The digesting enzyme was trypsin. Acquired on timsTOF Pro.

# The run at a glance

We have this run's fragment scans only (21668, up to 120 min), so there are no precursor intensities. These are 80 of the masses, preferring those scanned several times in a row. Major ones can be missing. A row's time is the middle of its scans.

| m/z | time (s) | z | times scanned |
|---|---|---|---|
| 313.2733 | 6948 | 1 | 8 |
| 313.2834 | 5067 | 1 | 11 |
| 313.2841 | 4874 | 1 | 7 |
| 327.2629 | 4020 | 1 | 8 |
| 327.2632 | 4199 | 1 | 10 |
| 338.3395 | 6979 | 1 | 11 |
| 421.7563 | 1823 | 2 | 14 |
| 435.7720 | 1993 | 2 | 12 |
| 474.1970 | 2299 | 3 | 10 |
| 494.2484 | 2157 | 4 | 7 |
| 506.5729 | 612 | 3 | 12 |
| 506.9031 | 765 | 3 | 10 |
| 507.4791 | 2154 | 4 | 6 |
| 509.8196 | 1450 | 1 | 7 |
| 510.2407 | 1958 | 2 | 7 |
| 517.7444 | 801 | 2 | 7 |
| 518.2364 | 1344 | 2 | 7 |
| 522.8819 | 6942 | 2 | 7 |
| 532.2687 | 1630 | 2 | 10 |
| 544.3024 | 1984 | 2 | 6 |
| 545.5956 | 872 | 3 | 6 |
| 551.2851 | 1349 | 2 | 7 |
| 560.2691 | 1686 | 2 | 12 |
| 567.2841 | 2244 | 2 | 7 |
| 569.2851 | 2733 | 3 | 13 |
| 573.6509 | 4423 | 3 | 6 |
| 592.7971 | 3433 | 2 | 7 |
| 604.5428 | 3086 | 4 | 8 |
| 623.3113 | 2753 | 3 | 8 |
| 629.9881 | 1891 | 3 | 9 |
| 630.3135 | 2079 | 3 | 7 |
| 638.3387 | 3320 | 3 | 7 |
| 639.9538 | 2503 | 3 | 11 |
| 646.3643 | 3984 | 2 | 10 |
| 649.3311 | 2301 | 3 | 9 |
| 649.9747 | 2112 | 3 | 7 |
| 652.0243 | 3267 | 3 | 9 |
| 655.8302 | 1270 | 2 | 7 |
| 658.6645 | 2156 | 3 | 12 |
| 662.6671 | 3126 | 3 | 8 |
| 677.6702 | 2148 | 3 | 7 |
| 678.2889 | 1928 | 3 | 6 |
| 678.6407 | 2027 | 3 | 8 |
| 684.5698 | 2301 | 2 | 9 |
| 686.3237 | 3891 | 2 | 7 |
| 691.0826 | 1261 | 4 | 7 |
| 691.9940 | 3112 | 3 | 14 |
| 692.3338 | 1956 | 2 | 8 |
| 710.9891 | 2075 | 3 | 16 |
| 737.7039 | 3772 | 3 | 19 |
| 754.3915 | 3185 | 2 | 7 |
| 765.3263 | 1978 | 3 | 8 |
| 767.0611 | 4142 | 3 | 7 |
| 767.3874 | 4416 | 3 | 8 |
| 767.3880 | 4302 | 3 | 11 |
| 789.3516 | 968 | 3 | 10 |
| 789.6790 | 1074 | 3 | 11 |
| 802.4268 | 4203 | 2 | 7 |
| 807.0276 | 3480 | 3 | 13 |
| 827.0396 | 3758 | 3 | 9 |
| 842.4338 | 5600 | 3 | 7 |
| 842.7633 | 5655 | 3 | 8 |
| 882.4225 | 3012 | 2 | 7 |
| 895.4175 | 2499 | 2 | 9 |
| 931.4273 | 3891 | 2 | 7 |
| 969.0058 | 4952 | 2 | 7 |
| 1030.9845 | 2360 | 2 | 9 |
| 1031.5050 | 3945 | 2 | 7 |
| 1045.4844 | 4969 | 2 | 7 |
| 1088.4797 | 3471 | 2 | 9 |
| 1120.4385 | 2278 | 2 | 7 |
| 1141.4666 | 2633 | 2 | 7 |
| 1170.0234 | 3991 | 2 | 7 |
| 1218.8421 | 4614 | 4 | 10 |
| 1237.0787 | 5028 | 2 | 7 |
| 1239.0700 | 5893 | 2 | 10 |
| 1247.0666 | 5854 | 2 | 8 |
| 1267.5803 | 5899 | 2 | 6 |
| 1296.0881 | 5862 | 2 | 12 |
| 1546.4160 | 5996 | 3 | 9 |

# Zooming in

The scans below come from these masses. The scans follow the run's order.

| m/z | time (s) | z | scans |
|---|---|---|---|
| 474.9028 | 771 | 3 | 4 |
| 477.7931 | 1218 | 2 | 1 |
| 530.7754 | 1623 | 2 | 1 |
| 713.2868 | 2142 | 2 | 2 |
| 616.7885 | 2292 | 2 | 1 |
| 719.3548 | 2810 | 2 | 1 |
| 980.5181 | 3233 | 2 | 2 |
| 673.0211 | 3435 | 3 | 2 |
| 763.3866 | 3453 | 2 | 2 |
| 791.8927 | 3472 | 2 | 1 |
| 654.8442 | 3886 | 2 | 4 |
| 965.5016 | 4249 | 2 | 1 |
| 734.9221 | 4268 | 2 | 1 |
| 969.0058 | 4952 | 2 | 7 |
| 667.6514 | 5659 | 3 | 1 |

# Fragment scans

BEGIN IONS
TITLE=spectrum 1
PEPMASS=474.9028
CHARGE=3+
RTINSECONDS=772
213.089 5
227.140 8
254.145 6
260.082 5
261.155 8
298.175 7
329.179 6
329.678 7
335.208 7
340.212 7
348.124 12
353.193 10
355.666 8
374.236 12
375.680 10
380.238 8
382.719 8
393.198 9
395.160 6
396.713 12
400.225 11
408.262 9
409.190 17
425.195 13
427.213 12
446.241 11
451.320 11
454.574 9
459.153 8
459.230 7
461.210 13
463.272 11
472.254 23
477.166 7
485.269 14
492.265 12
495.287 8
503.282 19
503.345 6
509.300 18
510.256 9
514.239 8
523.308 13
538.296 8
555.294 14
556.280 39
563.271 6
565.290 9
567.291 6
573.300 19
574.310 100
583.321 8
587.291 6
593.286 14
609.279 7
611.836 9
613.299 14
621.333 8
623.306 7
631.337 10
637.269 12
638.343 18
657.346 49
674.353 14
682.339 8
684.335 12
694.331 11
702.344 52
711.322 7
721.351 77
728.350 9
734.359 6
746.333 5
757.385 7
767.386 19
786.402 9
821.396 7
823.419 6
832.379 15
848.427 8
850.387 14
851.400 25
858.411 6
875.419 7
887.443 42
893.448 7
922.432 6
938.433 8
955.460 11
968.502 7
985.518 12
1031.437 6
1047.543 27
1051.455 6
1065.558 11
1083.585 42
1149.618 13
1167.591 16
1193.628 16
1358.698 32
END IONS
Sequence: M[+15.9949]KPVTEM[+15.9949]AEINK (prob. 99%)
Interpreted peaks: 261.16 = y2, 298.18 = internal PVT, 374.24 = y3, 425.20 = b7^2, 427.21 = internal PVTE, 472.25 = b4, 485.27 = y4-H2O, 503.28 = y4, 555.29 = b5-H2O, 556.28 = b5-NH3, 565.29 = y10-H2O^2, 573.30 = b5, 574.31 = y5, 638.34 = y11^2, 674.35 = a6, 684.34 = b6-H2O, 702.34 = b6, 721.35 = y6, 832.38 = y7-H2O, 850.39 = y7, 887.44 = y8-CH4SO, 1031.44 = b9-H2O

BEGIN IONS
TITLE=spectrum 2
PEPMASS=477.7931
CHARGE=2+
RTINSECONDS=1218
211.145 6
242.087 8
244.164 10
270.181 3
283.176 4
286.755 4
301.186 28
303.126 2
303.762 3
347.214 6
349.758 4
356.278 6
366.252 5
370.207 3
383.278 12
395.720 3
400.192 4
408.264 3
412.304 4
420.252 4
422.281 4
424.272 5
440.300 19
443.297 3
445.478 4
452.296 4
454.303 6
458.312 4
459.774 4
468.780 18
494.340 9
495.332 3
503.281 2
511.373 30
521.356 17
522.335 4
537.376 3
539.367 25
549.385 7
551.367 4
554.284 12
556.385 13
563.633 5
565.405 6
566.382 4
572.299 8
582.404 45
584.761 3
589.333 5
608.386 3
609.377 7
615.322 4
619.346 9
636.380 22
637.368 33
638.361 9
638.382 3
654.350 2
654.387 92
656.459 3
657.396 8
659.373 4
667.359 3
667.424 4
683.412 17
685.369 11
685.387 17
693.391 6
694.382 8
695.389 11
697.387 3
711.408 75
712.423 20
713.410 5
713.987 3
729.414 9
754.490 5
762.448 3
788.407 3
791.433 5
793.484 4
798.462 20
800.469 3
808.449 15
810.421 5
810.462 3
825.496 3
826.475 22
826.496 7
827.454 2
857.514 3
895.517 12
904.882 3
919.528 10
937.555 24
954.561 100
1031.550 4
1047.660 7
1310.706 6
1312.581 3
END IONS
Sequence: RILGVDGPK (prob. 99%)
Interpreted peaks: 244.16 = y2, 270.18 = internal LGV, 283.18 = y3-H2O, 301.19 = y3, 366.25 = b3-NH3, 383.28 = b3, 412.30 = a4, 422.28 = b4-H2O, 440.30 = b4, 468.78 = prec-H2O^2, 511.37 = a5, 521.36 = b5-H2O, 522.34 = b5-NH3, 539.37 = b5, 554.28 = y6-H2O, 572.30 = y6, 636.38 = b6-H2O, 637.37 = b6-NH3, 654.39 = b6, 683.41 = a7, 685.39 = y7, 693.39 = b7-H2O, 694.38 = b7-NH3, 711.41 = b7, 791.43 = b8-NH3, 798.46 = y8

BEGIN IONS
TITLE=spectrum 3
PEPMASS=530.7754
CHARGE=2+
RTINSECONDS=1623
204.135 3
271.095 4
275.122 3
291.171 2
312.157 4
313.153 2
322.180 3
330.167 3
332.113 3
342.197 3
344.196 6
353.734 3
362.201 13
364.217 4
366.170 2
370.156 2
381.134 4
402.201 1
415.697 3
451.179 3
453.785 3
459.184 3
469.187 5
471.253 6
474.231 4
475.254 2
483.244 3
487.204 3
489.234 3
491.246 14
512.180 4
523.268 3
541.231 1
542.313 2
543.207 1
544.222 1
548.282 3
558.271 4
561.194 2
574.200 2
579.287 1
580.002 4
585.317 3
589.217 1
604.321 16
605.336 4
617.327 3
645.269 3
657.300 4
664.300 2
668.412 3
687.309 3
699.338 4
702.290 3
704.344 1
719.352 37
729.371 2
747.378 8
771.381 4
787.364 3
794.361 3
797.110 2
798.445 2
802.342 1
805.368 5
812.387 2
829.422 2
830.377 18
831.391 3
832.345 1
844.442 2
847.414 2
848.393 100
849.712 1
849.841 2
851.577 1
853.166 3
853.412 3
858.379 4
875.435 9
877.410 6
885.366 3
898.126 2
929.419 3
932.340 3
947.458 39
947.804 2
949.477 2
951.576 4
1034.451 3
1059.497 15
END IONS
Sequence: LVEDLEASGK (prob. 99%)
Interpreted peaks: 204.14 = y2, 291.17 = y3, 342.20 = b3, 344.20 = y4-H2O, 362.20 = y4, 415.70 = y8-H2O^2, 474.23 = y9^2, 491.25 = y5, 604.32 = y6, 699.34 = b6, 719.35 = y7, 830.38 = y8-H2O, 848.39 = y8, 947.46 = y9

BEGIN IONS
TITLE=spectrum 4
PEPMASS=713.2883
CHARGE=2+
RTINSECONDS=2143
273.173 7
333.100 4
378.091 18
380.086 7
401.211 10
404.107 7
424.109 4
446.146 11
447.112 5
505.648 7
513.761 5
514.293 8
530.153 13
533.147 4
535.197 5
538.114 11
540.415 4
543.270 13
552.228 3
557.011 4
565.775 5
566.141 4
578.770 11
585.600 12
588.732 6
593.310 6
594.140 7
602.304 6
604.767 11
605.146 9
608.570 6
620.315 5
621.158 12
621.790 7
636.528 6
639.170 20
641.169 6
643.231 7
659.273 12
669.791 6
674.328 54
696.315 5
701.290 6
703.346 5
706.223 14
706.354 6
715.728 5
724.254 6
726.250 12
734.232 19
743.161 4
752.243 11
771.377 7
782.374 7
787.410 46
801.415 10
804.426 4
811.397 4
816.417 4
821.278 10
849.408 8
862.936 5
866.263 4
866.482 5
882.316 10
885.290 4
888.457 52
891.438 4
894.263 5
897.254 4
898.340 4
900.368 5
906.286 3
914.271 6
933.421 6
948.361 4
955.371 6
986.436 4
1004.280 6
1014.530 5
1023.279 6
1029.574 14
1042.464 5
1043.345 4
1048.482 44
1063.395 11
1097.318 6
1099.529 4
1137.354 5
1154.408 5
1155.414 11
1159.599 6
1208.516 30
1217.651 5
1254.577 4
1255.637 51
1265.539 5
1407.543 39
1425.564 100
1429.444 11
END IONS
Sequence: C[+57.0215]GC[+57.0215]C[+57.0215]TIC[+57.0215]LEPR (prob. 99%)
Interpreted peaks: 378.09 = b3, 401.21 = y3, 514.29 = y4, 535.20 = internal C[+57.0215]C[+57.0215]TI, 538.11 = b4, 604.77 = y9^2, 621.16 = b5-H2O, 639.17 = b5, 674.33 = y5, 724.25 = a6, 734.23 = b6-H2O, 752.24 = b6, 787.41 = y6, 888.46 = y7, 894.26 = b7-H2O, 1048.48 = y8, 1154.41 = b9, 1208.52 = y9, 1265.54 = y10, 1425.56 = prec

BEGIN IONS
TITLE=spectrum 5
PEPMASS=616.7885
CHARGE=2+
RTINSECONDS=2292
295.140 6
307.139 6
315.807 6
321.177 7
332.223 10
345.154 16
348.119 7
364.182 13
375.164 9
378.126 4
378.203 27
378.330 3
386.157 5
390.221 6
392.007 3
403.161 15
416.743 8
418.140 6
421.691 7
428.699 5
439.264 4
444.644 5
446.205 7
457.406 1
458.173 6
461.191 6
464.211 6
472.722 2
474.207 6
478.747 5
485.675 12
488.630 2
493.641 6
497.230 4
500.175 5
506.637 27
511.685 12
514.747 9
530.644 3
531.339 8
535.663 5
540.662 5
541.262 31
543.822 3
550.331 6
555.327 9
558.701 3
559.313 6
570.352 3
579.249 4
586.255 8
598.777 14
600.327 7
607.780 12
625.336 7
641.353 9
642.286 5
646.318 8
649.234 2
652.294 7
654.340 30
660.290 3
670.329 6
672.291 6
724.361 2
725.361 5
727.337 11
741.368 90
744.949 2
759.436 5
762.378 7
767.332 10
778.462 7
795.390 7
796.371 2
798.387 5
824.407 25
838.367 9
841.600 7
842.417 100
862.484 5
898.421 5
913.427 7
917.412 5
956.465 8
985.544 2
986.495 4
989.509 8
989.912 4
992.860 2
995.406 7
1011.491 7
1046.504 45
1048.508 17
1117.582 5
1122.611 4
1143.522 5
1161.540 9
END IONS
Sequence: ADGFTSIYGSSK (prob. 99%)
Interpreted peaks: 321.18 = y3, 378.20 = y4, 474.21 = b5-H2O, 514.75 = y10-H2O^2, 541.26 = y5, 579.25 = b6, 607.78 = prec-H2O^2, 654.34 = y6, 724.36 = y7-NH3, 741.37 = y7, 824.41 = y8-H2O, 842.42 = y8, 989.51 = y9, 1046.50 = y10, 1143.52 = y11-H2O, 1161.54 = y11

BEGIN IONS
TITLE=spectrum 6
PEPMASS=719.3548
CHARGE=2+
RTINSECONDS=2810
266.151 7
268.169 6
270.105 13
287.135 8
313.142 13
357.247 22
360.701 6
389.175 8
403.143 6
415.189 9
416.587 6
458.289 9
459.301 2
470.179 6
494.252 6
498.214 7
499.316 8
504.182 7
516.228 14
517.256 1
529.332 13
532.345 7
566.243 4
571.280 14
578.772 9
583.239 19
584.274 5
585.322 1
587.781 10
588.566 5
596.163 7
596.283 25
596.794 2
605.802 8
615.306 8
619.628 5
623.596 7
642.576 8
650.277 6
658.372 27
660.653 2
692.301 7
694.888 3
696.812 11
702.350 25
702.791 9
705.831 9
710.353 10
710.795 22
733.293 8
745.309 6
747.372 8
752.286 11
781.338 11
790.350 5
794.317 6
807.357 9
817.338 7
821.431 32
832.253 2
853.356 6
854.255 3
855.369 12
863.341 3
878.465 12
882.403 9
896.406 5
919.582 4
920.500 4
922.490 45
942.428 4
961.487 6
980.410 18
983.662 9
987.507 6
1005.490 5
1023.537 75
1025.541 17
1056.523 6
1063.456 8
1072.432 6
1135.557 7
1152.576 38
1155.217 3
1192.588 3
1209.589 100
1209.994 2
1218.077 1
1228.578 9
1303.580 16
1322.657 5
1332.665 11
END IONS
Sequence: DIGETTYEATPLK (prob. 99%)
Interpreted peaks: 357.25 = y3, 415.19 = b4, 458.29 = y4, 498.21 = b5-H2O, 516.23 = b5, 529.33 = y5, 596.28 = y11-H2O^2, 596.79 = y11-NH3^2, 658.37 = y6, 710.35 = prec-H2O^2, 821.43 = y7, 922.49 = y8, 980.41 = b9, 1023.54 = y9, 1063.46 = b10-H2O, 1135.56 = y10-NH3, 1152.58 = y10, 1192.59 = y11-NH3, 1209.59 = y11, 1322.66 = y12

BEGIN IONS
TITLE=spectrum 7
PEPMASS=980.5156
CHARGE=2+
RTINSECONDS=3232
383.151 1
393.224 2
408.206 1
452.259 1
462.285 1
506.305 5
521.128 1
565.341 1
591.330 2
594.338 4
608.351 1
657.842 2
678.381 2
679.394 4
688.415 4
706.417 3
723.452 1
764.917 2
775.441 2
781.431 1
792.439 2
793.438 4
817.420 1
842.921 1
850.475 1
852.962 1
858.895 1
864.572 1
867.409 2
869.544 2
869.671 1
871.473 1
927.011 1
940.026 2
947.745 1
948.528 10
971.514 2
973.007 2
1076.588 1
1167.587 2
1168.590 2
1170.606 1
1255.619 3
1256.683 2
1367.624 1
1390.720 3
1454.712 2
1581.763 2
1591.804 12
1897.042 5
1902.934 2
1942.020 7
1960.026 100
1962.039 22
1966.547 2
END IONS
Sequence: VGVLHSLSGTM[+15.9949]AISETTLK (prob. 90%)
Interpreted peaks: 462.29 = y4, 506.31 = b5, 591.33 = y5, 688.42 = b7-H2O, 706.42 = b7, 775.44 = b8-H2O, 793.44 = b8, 850.48 = b9, 971.51 = prec-H2O^2, 1167.59 = y11, 1168.59 = y11+i, 1454.71 = y14, 1581.76 = b16-H2O, 1591.80 = y15, 1960.03 = prec

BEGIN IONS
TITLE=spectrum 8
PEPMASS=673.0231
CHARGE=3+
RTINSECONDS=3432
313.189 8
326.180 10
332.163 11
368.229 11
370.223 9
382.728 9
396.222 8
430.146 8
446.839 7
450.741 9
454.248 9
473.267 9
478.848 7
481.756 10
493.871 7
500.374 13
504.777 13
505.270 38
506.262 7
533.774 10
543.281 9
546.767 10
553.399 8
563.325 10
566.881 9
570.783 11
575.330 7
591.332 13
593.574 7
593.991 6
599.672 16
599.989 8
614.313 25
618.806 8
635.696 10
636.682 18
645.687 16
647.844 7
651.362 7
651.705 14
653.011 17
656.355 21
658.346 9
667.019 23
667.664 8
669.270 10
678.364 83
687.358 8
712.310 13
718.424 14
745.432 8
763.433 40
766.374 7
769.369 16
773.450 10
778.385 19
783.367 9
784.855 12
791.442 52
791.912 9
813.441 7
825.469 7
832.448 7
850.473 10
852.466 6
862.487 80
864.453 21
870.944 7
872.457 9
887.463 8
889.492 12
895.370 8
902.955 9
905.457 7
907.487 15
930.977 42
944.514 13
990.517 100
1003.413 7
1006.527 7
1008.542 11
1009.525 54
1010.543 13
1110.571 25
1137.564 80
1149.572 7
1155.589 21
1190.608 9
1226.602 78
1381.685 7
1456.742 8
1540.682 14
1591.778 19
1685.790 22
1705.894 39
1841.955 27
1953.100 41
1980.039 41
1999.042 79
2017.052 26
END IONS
Sequence: [+57.0215]-VGVLHSLSGTM[+15.9949]AISETTLK (prob. 40%); VGVLH[+57.0215]SLSGTM[+15.9949]AISETTLK (prob. 10%)
The site of the modification is ambiguous.
Interpreted peaks under the best match: 313.19 = b3, 332.16 = internal M[+15.9949]AI, 396.22 = y7^2, 454.25 = b9^2, 473.27 = y9-CH4SO^2, 504.78 = b10^2, 505.27 = y9^2, 563.33 = b5, 591.33 = y5, 618.81 = y12-H2O^2, 667.02 = prec-H2O^3, 678.36 = y6, 745.43 = b7-H2O, 763.43 = b7, 769.37 = b15-H2O^2, 773.45 = y7-H2O, 778.39 = b15^2, 791.44 = y7, 832.45 = b8-H2O, 850.47 = b8, 862.49 = y8, 889.49 = b9-H2O, 907.49 = b9, 930.98 = y18^2, 990.52 = b10-H2O, 1008.54 = b10, 1009.53 = y9, 1110.57 = y10, 1137.56 = b11-H2O, 1149.57 = y11-H2O, 1155.59 = b11, 1226.60 = b12, 1591.78 = y15, 2017.05 = prec

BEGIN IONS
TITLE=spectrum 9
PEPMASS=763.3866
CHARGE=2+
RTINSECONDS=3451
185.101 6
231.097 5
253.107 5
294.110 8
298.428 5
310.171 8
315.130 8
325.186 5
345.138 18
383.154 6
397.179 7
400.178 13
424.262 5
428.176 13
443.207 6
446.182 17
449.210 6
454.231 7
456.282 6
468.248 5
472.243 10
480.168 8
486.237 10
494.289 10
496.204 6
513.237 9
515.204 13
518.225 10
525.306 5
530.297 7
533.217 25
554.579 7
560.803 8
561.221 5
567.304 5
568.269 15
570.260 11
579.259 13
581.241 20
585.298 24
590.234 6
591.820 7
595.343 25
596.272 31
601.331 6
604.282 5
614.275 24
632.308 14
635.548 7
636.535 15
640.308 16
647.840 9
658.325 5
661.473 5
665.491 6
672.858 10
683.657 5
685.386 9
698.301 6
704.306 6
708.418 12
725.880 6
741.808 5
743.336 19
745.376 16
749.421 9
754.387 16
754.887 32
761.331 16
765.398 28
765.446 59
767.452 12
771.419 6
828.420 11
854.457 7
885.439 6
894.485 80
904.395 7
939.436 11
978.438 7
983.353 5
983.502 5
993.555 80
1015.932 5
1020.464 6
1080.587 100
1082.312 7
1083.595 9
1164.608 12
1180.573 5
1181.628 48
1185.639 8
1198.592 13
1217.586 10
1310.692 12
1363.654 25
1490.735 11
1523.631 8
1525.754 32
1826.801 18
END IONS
Sequence: GSAETSVEGLTAIYK (prob. 99%)
Interpreted peaks: 231.10 = internal ET, 310.17 = y2, 345.14 = b4, 428.18 = b5-H2O, 446.18 = b5, 494.29 = y4, 515.20 = b6-H2O, 533.22 = b6, 595.34 = y5, 614.28 = b7-H2O, 708.42 = y6, 725.88 = y14-H2O^2, 754.39 = prec-H2O^2, 754.89 = prec-NH3^2, 761.33 = b8, 765.45 = y7, 894.49 = y8, 993.56 = y9, 1080.59 = y10, 1164.61 = y11-NH3, 1181.63 = y11, 1198.59 = b13-H2O, 1310.69 = y12, 1525.75 = prec

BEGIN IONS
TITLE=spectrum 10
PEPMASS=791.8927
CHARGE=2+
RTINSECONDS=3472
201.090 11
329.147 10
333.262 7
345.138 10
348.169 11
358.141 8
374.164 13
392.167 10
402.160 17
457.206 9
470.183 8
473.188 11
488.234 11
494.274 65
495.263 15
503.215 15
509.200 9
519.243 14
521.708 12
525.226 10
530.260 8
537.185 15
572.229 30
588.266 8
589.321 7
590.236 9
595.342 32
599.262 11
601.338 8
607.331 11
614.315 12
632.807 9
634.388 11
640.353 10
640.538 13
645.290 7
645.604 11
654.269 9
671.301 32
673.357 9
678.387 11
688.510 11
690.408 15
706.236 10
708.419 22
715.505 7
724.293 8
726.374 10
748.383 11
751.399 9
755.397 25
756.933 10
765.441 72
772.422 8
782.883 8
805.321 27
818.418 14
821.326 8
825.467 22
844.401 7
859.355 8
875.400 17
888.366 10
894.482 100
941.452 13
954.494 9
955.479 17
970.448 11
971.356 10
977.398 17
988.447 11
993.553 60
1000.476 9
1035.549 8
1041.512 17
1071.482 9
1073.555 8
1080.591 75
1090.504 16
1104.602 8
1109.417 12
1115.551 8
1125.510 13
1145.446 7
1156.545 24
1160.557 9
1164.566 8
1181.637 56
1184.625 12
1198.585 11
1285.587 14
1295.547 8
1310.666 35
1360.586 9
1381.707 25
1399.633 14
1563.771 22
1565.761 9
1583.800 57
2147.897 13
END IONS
Compared with scan 9, this peptide measures about 57.01 Da heavier. The peaks in common include scan 9's y5, y6, y7, y8, y9, y10, y11 and y12. Shifted by that mass: scan 9's b4 to 402.16, b6 to 590.24.
Sequence: [+57.0215]-GSAETSVEGLTAIYK (prob. 70%)
Interpreted peaks: 374.16 = a4, 402.16 = b4, 503.22 = b5, 572.23 = b6-H2O, 590.24 = b6, 595.34 = y5, 671.30 = b7-H2O, 690.41 = y6-H2O, 708.42 = y6, 726.37 = y14-NH3^2, 765.44 = y7, 782.88 = prec-H2O^2, 894.48 = y8, 970.45 = b10-H2O, 988.45 = b10, 993.55 = y9, 1071.48 = b11-H2O, 1080.59 = y10, 1160.56 = b12, 1181.64 = y11, 1310.67 = y12, 1381.71 = y13

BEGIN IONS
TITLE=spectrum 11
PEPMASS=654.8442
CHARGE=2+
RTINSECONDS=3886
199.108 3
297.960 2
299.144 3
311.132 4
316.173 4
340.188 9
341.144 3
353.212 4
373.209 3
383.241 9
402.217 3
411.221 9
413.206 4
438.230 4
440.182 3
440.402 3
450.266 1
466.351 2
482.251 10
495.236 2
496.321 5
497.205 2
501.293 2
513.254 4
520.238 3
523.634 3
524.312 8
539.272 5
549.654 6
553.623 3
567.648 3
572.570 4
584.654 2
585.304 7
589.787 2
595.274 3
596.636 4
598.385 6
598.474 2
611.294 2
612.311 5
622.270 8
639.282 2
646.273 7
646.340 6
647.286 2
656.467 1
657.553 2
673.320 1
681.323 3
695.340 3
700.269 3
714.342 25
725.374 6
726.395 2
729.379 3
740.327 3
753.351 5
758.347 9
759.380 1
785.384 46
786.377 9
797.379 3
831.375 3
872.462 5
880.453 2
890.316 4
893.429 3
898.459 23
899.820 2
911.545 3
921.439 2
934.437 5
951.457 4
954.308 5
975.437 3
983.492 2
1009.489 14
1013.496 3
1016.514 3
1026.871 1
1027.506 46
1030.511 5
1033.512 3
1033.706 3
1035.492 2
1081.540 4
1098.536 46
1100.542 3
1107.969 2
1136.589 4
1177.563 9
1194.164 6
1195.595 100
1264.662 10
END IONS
Sequence: LPAELAEFYGAK (prob. 99%)
Interpreted peaks: 411.22 = b4, 438.23 = y4, 440.18 = internal EFY, 524.31 = b5, 585.30 = y5, 589.79 = y11-NH3^2, 646.34 = prec-NH3^2, 714.34 = y6, 785.38 = y7, 880.45 = y8-H2O, 898.46 = y8, 1009.49 = y9-H2O, 1016.51 = b9-H2O, 1027.51 = y9, 1081.54 = y10-NH3, 1098.54 = y10, 1195.60 = y11

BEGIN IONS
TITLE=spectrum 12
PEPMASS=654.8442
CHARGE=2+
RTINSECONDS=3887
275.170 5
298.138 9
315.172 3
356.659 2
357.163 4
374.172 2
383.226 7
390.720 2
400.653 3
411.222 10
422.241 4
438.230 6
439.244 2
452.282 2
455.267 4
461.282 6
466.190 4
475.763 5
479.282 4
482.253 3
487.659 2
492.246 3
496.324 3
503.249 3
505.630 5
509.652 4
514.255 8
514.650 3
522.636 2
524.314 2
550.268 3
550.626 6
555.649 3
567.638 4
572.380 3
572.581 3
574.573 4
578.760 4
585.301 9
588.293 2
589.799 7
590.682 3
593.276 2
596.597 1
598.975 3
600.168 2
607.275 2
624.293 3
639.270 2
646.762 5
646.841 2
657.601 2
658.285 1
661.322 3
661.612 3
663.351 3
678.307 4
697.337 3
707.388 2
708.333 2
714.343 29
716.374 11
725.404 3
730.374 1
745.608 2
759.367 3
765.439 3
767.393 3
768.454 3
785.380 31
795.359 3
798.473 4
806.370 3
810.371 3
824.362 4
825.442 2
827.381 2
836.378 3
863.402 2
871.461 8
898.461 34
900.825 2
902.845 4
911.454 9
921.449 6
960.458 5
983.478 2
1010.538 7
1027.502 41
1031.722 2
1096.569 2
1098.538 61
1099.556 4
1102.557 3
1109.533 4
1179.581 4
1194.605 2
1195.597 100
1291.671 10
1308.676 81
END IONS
Same precursor as scan 11 and at about the same time. Shared peaks include that scan's y4, y5, y6, y7, y8, y9, y10 and y11.
Sequence: LPAELAEFYGAK (prob. 99%)
Interpreted peaks: 275.17 = y3, 298.14 = internal PAE, 383.23 = a4, 411.22 = b4, 438.23 = y4, 514.26 = y9^2, 585.30 = y5, 714.34 = y6, 785.38 = y7, 871.46 = b8, 898.46 = y8, 1027.50 = y9, 1098.54 = y10, 1195.60 = y11, 1308.68 = prec

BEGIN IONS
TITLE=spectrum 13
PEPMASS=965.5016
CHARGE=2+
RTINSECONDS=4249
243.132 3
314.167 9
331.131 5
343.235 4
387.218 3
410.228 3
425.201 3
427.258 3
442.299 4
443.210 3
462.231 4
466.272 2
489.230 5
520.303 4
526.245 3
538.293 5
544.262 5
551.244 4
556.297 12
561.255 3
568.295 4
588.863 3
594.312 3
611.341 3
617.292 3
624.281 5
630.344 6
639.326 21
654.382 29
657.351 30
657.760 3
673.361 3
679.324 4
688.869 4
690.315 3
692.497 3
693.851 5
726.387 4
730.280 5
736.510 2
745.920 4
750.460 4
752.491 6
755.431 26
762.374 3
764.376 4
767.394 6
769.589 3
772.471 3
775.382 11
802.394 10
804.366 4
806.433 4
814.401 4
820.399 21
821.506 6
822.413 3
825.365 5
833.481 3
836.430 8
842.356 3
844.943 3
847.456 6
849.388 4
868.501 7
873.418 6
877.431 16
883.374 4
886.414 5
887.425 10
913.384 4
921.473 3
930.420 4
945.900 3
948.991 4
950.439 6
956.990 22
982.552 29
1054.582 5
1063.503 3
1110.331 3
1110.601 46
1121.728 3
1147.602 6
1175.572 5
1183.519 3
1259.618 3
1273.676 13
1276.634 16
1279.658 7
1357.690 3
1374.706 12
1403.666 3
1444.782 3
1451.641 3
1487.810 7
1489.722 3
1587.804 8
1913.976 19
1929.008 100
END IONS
Sequence: LEAELTYGANLTPDVPVK (prob. 99%)
Interpreted peaks: 243.13 = b2, 314.17 = b3, 343.24 = y3, 425.20 = b4-H2O, 442.30 = y4, 443.21 = b4, 538.29 = b5-H2O, 556.30 = b5, 639.33 = b6-H2O, 654.38 = y6, 657.35 = b6, 755.43 = y7, 802.39 = b7-H2O, 820.40 = b7, 868.50 = y8, 877.43 = b8, 956.99 = prec-NH3^2, 982.55 = y9, 1110.60 = y11, 1175.57 = b11, 1259.62 = b12-NH3, 1273.68 = y12, 1276.63 = b12, 1357.69 = y13-NH3, 1374.71 = y13, 1487.81 = y14, 1587.80 = b15

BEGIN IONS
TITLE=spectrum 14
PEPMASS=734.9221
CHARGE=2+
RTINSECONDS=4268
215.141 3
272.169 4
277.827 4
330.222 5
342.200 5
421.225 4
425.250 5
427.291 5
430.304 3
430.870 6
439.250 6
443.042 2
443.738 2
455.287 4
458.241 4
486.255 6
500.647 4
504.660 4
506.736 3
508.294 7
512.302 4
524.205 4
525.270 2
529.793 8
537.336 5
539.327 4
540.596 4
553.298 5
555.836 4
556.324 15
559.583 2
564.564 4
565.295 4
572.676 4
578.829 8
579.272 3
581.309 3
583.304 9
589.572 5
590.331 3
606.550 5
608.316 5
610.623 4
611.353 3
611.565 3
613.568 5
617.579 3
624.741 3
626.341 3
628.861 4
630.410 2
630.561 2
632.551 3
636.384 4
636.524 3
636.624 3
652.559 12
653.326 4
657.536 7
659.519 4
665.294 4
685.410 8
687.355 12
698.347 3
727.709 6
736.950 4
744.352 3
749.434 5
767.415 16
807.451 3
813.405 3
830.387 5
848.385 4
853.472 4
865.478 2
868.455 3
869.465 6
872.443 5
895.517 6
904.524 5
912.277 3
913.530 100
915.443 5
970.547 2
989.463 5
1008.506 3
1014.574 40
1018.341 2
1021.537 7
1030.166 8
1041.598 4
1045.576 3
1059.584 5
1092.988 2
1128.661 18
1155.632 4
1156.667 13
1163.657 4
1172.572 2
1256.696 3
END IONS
Sequence: VLELTPGESIVAIK (prob. 90%)
Interpreted peaks: 342.20 = b3, 427.29 = a4, 430.30 = y4, 455.29 = b4, 556.32 = b5, 583.30 = internal PGESIV, 628.86 = y12^2, 630.41 = y6, 685.41 = y13^2, 895.52 = y9-H2O, 913.53 = y9, 1014.57 = y10, 1021.54 = b10-H2O, 1256.70 = y12

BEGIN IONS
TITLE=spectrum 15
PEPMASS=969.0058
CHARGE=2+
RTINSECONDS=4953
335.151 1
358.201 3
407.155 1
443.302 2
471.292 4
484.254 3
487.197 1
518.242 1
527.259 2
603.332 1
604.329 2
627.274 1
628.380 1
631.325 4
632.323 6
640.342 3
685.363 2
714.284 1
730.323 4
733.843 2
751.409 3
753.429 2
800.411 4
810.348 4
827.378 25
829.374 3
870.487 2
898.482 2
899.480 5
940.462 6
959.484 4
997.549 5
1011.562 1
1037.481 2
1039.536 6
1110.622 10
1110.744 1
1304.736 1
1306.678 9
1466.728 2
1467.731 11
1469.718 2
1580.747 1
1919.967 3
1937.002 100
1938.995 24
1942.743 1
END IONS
Sequence: EEPDRTVIYTGYLPRK (prob. 60%)
Interpreted peaks: 627.27 = b5, 810.35 = b7-NH3, 827.38 = b7, 940.46 = b8, 997.55 = y8, 1110.62 = y9, 1937.00 = prec

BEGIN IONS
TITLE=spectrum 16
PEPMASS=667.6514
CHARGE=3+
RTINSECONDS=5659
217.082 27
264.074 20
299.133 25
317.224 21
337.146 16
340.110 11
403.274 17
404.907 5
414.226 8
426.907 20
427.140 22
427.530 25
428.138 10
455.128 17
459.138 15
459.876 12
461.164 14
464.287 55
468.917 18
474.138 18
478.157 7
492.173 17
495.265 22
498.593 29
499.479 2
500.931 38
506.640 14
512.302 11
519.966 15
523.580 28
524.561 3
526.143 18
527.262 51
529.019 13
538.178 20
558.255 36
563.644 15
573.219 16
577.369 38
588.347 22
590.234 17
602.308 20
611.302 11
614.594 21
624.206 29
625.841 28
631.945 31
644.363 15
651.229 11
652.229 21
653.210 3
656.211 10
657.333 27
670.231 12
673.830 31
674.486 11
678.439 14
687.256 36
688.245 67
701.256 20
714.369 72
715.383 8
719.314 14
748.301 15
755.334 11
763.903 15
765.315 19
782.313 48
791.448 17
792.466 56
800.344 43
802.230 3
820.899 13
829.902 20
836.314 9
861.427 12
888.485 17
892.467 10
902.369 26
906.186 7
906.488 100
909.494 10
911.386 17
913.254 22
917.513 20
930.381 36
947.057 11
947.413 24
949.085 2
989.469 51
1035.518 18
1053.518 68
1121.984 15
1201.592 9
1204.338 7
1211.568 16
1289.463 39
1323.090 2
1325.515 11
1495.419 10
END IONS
Sequence: EDNDVNLFM[+15.9949]DDVIFGLK picked at isotope +1 (prob. 80%); EDNDVDLFM[+15.9949]DDVIFGLK (prob. 10%)
Different peptides fit this precursor.
Interpreted peaks under the best match: 217.08 = a2, 317.22 = y3, 464.29 = y4, 474.14 = b4, 495.27 = y9-CH4SO^2, 527.26 = y9^2, 573.22 = b5, 577.37 = y5, 657.33 = y11^2, 670.23 = b6-NH3, 687.26 = b6, 714.37 = y12^2, 763.90 = y13^2, 800.34 = b7, 888.49 = y8-H2O, 906.49 = y8, 930.38 = b8-NH3, 947.41 = b8, 1035.52 = y9-H2O, 1053.52 = y9

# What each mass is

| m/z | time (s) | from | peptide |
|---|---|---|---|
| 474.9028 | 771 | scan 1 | M[+15.9949]KPVTEM[+15.9949]AEINK |
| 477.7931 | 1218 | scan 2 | RILGVDGPK |
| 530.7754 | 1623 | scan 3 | LVEDLEASGK |
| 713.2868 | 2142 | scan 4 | C[+57.0215]GC[+57.0215]C[+57.0215]TIC[+57.0215]LEPR |
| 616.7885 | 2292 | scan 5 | ADGFTSIYGSSK |
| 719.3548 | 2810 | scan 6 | DIGETTYEATPLK |
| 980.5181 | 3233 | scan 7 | VGVLHSLSGTM[+15.9949]AISETTLK |
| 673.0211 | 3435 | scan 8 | [+57.0215]-VGVLHSLSGTM[+15.9949]AISETTLK (only a guess) |
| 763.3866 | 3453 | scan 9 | GSAETSVEGLTAIYK |
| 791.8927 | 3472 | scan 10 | [+57.0215]-GSAETSVEGLTAIYK (uncertain) |
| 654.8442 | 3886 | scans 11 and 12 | LPAELAEFYGAK |
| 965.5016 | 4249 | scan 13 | LEAELTYGANLTPDVPVK |
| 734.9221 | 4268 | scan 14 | VLELTPGESIVAIK |
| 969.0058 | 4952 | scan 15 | EEPDRTVIYTGYLPRK (uncertain) |
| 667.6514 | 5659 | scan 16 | EDNDVNLFM[+15.9949]DDVIFGLK picked at isotope +1 (uncertain) |